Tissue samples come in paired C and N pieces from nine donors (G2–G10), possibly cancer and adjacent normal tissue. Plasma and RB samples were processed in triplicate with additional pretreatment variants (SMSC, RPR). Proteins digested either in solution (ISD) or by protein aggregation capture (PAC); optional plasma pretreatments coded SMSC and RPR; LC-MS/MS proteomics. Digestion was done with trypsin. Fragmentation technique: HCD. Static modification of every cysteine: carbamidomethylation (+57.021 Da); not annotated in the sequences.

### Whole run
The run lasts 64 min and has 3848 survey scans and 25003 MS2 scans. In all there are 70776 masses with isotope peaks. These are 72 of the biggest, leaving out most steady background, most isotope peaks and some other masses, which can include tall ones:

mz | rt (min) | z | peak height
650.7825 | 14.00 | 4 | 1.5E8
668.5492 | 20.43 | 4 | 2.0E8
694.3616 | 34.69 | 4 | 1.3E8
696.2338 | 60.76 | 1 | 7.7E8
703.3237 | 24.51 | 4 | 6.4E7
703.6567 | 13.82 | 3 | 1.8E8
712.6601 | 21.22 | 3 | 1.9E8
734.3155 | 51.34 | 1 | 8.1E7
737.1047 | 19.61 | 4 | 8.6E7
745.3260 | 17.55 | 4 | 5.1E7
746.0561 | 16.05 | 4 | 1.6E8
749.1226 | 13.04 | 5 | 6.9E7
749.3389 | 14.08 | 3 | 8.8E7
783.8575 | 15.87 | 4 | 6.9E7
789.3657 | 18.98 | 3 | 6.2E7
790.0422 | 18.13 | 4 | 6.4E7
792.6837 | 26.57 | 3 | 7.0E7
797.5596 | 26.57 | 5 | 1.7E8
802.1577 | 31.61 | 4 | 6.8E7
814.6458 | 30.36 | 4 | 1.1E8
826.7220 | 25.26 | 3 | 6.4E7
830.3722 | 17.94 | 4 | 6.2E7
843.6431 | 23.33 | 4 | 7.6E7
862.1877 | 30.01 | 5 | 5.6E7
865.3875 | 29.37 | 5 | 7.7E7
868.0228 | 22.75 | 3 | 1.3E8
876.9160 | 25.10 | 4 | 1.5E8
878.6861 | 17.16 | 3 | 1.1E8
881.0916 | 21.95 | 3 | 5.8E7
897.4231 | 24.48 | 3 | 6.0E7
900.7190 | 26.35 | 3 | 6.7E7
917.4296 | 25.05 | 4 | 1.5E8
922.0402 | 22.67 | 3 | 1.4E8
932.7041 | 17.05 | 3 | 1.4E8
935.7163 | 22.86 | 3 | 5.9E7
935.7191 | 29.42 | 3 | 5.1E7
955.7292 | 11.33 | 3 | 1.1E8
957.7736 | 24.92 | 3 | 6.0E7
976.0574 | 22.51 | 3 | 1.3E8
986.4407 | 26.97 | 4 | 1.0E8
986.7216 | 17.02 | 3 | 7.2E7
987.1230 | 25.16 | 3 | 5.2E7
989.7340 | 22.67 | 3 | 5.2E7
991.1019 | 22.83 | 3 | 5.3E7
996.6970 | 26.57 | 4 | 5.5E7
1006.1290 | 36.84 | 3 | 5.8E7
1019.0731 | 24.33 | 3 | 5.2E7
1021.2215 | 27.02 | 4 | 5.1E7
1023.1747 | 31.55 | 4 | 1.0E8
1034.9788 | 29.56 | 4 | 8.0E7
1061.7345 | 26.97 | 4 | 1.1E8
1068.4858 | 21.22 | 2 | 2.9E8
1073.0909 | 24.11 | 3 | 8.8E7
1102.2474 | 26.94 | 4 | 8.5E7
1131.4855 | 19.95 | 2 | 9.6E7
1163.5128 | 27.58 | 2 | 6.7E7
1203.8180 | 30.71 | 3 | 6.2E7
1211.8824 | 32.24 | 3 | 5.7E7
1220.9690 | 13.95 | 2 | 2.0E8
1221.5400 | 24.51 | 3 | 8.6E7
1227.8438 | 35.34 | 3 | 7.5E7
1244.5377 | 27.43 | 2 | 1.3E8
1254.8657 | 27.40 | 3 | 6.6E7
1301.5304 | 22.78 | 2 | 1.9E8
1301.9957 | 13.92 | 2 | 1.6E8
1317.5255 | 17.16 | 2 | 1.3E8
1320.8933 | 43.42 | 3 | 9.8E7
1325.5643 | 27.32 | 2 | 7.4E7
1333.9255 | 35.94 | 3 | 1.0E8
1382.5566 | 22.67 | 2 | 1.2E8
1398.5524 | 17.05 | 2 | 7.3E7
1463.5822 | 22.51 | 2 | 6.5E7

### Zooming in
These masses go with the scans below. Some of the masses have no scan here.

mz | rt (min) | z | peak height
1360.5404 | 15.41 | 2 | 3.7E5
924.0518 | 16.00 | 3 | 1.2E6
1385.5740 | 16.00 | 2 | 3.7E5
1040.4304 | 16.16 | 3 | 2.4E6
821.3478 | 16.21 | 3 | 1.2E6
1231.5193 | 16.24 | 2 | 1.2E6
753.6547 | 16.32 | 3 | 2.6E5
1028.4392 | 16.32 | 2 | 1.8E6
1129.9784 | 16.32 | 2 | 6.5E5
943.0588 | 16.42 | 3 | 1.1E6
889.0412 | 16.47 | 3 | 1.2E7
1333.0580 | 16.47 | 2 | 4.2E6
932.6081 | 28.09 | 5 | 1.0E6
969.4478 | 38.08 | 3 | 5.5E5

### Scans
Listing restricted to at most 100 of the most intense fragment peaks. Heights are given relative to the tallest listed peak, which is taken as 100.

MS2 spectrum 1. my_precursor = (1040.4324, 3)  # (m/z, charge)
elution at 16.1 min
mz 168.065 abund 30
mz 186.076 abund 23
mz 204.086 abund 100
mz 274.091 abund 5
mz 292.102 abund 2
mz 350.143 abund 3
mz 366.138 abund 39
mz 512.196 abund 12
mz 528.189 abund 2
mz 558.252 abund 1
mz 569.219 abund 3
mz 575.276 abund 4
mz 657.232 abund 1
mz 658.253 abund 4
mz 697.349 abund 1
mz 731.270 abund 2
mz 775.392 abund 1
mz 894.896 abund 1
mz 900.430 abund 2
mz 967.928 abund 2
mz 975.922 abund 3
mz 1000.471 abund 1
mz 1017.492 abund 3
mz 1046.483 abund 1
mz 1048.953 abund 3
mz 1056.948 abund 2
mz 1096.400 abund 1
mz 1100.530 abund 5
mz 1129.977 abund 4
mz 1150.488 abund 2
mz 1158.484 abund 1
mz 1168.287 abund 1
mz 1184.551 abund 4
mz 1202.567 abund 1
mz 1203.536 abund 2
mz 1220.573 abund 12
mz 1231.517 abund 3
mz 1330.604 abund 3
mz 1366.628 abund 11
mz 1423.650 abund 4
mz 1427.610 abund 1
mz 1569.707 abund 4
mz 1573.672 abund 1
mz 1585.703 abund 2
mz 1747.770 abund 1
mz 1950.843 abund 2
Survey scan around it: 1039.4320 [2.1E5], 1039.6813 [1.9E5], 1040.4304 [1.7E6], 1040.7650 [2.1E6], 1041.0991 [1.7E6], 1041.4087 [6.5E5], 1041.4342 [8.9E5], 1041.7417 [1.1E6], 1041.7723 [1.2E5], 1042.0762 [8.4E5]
First choice: NQSLPSSER with an N-glycan of about 2102 Da, composition not settled
Estimated probability: 90%
Fragment assignments: HexNAc-2H2O oxonium 168.065; HexNAc-H2O oxonium 186.076; HexNAc oxonium 204.086; HexHexNAc oxonium 366.138; HexHexNAcFuc oxonium 512.196; Hex2HexNAc oxonium 528.189; y5-NH3 558.252; y5 575.276; y7 775.392; Y0 1017.492; Y1 1220.573; Y1+Fuc 1366.628; Y2 1423.650; Y2+Fuc 1569.707; Y3 1585.703; Y4 1747.770

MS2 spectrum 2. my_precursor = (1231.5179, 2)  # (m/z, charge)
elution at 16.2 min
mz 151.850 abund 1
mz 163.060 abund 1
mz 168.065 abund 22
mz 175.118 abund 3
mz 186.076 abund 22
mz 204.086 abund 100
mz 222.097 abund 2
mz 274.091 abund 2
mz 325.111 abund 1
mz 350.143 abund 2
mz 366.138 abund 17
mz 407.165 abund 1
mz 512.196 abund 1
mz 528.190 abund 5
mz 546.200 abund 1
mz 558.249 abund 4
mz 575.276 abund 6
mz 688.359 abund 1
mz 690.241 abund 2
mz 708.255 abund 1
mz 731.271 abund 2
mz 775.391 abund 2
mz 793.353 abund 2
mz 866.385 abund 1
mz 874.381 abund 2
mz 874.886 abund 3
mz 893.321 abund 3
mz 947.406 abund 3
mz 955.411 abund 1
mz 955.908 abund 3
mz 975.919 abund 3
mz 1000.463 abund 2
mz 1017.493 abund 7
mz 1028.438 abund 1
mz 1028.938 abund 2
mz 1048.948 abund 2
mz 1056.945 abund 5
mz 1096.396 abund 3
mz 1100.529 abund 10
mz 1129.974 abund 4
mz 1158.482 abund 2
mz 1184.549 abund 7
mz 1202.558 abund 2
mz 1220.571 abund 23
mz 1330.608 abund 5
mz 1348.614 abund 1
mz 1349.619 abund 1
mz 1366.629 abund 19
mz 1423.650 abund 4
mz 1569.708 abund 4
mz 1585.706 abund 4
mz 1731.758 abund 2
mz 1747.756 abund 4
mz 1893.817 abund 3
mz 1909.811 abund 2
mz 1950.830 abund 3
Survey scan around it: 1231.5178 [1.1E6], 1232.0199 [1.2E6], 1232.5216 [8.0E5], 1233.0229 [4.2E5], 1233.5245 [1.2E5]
First choice: N(+1444.53)QSLPSSER
Estimated probability: 90%
Fragment assignments: HexNAc-2H2O oxonium 168.065; y1 175.118; HexNAc-H2O oxonium 186.076; HexNAc oxonium 204.086; HexHexNAc oxonium 366.138; HexHexNAcFuc oxonium 512.196; Hex2HexNAc oxonium 528.190; y5-NH3 558.249; y5 575.276; y6 688.359; y7 775.391; Y3²⁺ 793.353; Y4²⁺ 874.381; Y4²⁺ 13C 874.886; Y5²⁺ 955.411; Y5²⁺ 13C 955.908; Y0 1017.493; Y1 1220.571; Y1+Fuc 1366.629; Y2 1423.650; Y2+Fuc 1569.708; Y3 1585.706; Y4 1747.756; Y5 1909.811

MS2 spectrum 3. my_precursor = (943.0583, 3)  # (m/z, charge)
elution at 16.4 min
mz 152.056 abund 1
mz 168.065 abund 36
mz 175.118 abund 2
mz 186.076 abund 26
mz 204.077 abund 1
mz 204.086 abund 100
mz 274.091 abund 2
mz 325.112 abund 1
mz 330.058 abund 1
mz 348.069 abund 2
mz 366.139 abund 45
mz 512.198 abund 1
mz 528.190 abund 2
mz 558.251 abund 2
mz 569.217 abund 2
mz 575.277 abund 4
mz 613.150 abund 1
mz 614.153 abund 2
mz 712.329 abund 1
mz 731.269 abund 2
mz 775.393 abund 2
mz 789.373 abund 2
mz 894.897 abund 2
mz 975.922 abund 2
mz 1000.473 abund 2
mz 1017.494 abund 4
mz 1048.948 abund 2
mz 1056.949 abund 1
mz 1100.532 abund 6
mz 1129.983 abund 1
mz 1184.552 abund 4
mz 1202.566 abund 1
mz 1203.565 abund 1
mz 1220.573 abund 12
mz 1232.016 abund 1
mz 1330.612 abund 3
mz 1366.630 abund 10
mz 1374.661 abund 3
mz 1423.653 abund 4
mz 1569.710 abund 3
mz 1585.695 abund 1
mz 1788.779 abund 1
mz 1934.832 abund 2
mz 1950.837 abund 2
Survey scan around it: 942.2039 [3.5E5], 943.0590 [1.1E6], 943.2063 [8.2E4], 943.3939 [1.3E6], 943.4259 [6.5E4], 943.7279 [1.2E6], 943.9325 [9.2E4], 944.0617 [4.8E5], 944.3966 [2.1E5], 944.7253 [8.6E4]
First choice: N(+1809.67)QSLPSSER
Estimated probability: 90%
Fragment assignments: HexNAc-2H2O oxonium 168.065; y1 175.118; HexNAc-H2O oxonium 186.076; HexNAc oxonium 204.086; HexHexNAc oxonium 366.139; HexHexNAcFuc oxonium 512.198; Hex2HexNAc oxonium 528.190; y5-NH3 558.251; y5 575.277; Y2²⁺ 712.329; y7 775.393; Y0 1017.494; Y1 1220.573; Y1+Fuc 1366.630; Y2 1423.653; Y2+Fuc 1569.710; Y3 1585.695

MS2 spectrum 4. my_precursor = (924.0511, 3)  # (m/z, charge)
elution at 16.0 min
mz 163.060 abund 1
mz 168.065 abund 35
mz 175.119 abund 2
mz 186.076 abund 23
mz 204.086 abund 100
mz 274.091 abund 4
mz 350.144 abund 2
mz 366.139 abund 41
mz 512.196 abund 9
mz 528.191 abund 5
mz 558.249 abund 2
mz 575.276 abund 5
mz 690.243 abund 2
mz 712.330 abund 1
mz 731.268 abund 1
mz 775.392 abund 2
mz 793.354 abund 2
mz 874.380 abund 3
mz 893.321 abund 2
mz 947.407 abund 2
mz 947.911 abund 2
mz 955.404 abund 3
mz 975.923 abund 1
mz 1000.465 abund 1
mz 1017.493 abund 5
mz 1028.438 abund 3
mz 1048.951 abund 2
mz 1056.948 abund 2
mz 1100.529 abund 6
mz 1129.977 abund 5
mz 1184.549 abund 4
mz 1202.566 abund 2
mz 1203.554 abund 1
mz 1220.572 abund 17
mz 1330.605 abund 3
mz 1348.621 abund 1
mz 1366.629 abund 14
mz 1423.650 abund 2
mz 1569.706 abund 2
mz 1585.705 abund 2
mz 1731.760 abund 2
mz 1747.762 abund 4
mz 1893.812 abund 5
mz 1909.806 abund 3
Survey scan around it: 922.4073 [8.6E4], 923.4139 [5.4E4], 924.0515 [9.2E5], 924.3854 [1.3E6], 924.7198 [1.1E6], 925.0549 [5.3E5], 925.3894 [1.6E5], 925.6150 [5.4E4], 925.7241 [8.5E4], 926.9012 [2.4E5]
First choice: NQSLPSSER, glycosylated (about 1753 Da of glycan, composition uncertain)
Estimated probability: 90%
Fragment assignments: HexNAc-2H2O oxonium 168.065; y1 175.119; HexNAc-H2O oxonium 186.076; HexNAc oxonium 204.086; HexHexNAc oxonium 366.139; HexHexNAcFuc oxonium 512.196; Hex2HexNAc oxonium 528.191; y5-NH3 558.249; y5 575.276; Y2²⁺ 712.330; y7 775.392; Y3²⁺ 793.354; Y4²⁺ 874.380; Y5²⁺ 955.404; Y0 1017.493; Y1 1220.572; Y1+Fuc 1366.629; Y2 1423.650; Y2+Fuc 1569.706; Y3 1585.705; Y4 1747.762; Y5 1909.806

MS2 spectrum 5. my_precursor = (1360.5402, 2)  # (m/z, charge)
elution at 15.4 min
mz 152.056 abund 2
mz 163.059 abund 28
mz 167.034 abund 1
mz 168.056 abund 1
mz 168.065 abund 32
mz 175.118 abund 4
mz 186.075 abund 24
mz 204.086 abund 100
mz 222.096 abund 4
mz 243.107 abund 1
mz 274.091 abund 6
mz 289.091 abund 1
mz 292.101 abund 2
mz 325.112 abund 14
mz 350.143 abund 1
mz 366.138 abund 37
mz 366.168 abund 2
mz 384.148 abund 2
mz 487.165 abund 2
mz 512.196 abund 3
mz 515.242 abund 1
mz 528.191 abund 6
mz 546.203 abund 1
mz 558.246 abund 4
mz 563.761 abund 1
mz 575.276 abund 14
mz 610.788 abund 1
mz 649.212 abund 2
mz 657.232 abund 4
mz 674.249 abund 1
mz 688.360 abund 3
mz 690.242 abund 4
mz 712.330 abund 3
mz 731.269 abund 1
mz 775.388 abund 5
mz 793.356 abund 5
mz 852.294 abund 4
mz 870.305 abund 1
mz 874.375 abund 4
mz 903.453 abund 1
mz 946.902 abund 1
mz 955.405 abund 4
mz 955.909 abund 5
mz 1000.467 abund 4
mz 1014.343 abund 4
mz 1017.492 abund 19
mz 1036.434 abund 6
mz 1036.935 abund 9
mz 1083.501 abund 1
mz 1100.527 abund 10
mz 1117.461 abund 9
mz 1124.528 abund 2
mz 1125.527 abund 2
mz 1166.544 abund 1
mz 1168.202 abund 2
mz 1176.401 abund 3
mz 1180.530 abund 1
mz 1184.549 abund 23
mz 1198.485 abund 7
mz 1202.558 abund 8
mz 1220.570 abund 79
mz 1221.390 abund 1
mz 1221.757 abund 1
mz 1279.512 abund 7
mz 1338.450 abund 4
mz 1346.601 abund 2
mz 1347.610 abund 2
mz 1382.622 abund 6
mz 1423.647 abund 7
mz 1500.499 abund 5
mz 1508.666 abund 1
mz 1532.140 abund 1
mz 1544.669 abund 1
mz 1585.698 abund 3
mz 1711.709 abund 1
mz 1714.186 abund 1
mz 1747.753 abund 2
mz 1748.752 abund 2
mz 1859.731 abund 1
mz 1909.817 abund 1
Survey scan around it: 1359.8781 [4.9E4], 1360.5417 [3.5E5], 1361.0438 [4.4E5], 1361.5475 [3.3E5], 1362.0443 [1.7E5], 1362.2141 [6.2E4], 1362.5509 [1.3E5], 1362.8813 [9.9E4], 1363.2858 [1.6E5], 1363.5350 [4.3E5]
First choice: NQSLPSSER plus an N-glycan near 1703 Da; its composition is open
Estimated probability: 90%
Fragment assignments: HexNAc-2H2O oxonium 168.065; y1 175.118; HexNAc-H2O oxonium 186.075; HexNAc oxonium 204.086; b2 243.107; HexHexNAc oxonium 366.138; Hex2HexNAc oxonium 528.191; y5-NH3 558.246; y5 575.276; Y1²⁺ 610.788; y6 688.360; Y2²⁺ 712.330; y7 775.388; Y3²⁺ 793.356; Y4²⁺ 874.375; y8 903.453; Y5²⁺ 955.405; Y5²⁺ 13C 955.909; Y0 1017.492; Y1 1220.570; Y2 1423.647; Y3 1585.698; Y4 1747.753; Y4 13C 1748.752; Y5 1909.817

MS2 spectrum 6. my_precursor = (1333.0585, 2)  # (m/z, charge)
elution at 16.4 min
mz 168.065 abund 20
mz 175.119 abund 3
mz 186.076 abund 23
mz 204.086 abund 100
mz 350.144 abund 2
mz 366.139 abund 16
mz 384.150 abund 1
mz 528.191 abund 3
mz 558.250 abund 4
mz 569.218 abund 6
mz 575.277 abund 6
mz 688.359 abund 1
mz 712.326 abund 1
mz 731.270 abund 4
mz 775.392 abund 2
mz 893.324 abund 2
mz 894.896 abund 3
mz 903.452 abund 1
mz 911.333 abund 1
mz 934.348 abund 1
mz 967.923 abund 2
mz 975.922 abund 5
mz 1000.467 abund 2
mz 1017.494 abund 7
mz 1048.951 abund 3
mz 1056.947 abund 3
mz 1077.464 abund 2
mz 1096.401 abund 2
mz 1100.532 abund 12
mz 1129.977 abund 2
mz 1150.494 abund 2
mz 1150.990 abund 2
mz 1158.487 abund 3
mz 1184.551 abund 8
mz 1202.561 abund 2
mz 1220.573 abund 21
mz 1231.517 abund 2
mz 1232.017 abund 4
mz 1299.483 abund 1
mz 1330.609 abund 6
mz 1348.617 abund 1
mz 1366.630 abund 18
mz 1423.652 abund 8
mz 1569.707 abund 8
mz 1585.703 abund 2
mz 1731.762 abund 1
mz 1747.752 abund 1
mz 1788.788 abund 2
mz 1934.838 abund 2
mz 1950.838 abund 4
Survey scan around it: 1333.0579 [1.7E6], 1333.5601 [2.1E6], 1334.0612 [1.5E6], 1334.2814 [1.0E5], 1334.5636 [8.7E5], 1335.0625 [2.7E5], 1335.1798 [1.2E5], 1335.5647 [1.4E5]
First choice: N(+1647.61)QSLPSSER
Estimated probability: 90%
Fragment assignments: HexNAc-2H2O oxonium 168.065; y1 175.119; HexNAc-H2O oxonium 186.076; HexNAc oxonium 204.086; HexHexNAc oxonium 366.139; Hex2HexNAc oxonium 528.191; y5-NH3 558.250; y5 575.277; y6 688.359; Y2²⁺ 712.326; y7 775.392; y8 903.452; Y0 1017.494; Y1 1220.573; Y1+Fuc 1366.630; Y2 1423.652; Y2+Fuc 1569.707; Y3 1585.703; Y4 1747.752

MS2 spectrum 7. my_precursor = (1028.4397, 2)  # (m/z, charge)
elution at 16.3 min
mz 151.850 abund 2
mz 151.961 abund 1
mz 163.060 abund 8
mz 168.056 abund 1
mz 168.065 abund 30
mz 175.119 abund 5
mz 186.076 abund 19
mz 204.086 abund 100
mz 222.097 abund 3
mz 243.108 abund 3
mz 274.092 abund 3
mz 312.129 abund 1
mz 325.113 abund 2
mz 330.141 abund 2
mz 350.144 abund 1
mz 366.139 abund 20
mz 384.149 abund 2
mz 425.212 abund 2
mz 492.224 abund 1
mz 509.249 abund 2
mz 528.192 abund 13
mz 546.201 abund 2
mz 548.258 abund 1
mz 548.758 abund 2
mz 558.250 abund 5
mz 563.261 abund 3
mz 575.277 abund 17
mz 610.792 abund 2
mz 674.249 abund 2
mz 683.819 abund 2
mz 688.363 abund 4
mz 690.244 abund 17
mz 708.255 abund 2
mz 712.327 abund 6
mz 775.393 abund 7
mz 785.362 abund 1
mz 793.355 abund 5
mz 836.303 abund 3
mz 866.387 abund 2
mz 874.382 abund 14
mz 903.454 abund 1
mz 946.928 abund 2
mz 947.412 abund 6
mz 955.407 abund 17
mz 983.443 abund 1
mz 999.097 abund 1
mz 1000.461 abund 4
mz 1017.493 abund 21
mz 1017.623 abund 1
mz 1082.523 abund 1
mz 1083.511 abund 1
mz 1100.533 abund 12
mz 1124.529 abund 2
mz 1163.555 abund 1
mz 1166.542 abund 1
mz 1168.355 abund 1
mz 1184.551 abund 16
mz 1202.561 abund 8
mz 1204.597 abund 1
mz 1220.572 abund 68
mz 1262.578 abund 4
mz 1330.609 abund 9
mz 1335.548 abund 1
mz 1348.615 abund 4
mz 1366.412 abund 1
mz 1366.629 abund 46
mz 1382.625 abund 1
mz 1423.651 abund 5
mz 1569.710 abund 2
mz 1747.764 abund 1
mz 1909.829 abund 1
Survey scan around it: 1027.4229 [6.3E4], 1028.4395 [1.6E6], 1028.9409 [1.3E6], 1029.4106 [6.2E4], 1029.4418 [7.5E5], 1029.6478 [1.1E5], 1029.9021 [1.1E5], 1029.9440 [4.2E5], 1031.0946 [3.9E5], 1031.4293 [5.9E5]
First choice: N(+1038.38)QSLPSSER
Estimated probability: 90%
Fragment assignments: HexNAc-2H2O oxonium 168.065; y1 175.119; HexNAc-H2O oxonium 186.076; HexNAc oxonium 204.086; b2 243.108; b3-H2O 312.129; b3 330.141; HexHexNAc oxonium 366.139; b4-H2O 425.212; Y0²⁺ 509.249; Hex2HexNAc oxonium 528.192; y5-NH3 558.250; y5 575.277; Y1²⁺ 610.792; Y1+Fuc²⁺ 683.819; y6 688.363; Y2²⁺ 712.327; y7 775.393; Y2+Fuc²⁺ 785.362; Y3²⁺ 793.355; Y4²⁺ 874.382; y8 903.454; Y5²⁺ 955.407; Y0 1017.493; Y1 1220.572; Y1+Fuc 1366.629; Y2 1423.651; Y2+Fuc 1569.710; Y4 1747.764

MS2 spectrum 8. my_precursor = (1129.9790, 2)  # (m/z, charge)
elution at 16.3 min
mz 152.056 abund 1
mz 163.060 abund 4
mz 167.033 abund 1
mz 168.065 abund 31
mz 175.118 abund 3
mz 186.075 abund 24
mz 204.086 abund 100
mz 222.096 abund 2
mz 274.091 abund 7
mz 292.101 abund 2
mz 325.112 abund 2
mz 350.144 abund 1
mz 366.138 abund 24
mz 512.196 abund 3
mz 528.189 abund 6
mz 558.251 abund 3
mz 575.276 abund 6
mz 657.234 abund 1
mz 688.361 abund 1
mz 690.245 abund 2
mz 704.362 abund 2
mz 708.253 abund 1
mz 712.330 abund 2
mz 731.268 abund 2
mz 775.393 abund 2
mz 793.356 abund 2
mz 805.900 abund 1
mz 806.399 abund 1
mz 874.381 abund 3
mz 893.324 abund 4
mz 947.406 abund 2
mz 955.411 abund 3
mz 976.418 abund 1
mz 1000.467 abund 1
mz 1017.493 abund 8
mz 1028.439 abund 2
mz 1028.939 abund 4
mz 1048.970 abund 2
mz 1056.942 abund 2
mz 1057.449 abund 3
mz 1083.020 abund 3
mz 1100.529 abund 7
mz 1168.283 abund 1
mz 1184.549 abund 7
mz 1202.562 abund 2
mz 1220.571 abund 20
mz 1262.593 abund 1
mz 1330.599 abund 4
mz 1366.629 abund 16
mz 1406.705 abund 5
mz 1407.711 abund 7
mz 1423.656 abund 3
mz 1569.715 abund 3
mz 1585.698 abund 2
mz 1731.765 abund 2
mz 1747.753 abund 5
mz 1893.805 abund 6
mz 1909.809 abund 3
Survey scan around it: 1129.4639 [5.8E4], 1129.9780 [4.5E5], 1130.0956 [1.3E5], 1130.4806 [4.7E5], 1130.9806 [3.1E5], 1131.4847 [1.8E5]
First choice: NQSLPSSER plus an N-glycan near 1241 Da; its composition is open
Estimated probability: 90%
Fragment assignments: HexNAc-2H2O oxonium 168.065; y1 175.118; HexNAc-H2O oxonium 186.075; HexNAc oxonium 204.086; HexHexNAc oxonium 366.138; HexHexNAcFuc oxonium 512.196; Hex2HexNAc oxonium 528.189; y5-NH3 558.251; y5 575.276; y6 688.361; Y2²⁺ 712.330; y7 775.393; Y3²⁺ 793.356; Y4²⁺ 874.381; Y5²⁺ 955.411; Y0 1017.493; Y1 1220.571; Y1+Fuc 1366.629; Y2 1423.656; Y2+Fuc 1569.715; Y3 1585.698; Y4 1747.753; Y5 1909.809

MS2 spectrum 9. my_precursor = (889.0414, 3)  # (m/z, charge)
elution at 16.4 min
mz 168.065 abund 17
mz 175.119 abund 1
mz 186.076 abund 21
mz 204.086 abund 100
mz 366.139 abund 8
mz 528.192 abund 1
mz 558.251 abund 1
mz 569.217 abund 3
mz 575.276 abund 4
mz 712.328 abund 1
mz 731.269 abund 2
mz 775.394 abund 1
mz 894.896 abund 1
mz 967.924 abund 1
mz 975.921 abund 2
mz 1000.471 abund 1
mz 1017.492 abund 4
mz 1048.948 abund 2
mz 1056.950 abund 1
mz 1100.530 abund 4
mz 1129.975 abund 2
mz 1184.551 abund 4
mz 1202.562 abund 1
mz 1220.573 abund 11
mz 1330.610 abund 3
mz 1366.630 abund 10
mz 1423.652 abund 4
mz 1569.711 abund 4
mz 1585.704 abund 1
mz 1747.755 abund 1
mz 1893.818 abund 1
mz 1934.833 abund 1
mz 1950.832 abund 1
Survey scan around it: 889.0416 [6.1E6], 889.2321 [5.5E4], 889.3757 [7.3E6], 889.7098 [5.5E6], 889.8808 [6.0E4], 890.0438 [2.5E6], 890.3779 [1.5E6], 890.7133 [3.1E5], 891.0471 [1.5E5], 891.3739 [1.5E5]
First choice: N(+1647.61)QSLPSSER
Estimated probability: 90%
Fragment assignments: HexNAc-2H2O oxonium 168.065; y1 175.119; HexNAc-H2O oxonium 186.076; HexNAc oxonium 204.086; HexHexNAc oxonium 366.139; Hex2HexNAc oxonium 528.192; y5-NH3 558.251; y5 575.276; Y2²⁺ 712.328; y7 775.394; Y0 1017.492; Y1 1220.573; Y1+Fuc 1366.630; Y2 1423.652; Y2+Fuc 1569.711; Y3 1585.704; Y4 1747.755

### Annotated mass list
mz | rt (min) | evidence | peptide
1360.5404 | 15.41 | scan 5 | NQSLPSSER plus an N-glycan near 1703 Da; its composition is open
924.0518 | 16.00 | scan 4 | NQSLPSSER, glycosylated (about 1753 Da of glycan, composition uncertain)
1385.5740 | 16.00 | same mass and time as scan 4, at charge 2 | NQSLPSSER carrying about 1753 Da of N-glycan of unsettled composition
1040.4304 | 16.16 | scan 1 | NQSLPSSER plus an N-glycan near 2102 Da; its composition is open
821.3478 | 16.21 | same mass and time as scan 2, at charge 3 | N(+1444.53)QSLPSSER
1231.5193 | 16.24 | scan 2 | N(+1444.53)QSLPSSER
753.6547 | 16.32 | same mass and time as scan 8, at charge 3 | NQSLPSSER with an N-glycan of about 1241 Da, composition not settled
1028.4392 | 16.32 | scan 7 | N(+1038.38)QSLPSSER
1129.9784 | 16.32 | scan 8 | NQSLPSSER plus an N-glycan near 1241 Da; its composition is open
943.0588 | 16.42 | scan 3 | N(+1809.67)QSLPSSER
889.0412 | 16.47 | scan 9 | N(+1647.61)QSLPSSER
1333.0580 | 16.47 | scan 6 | N(+1647.61)QSLPSSER
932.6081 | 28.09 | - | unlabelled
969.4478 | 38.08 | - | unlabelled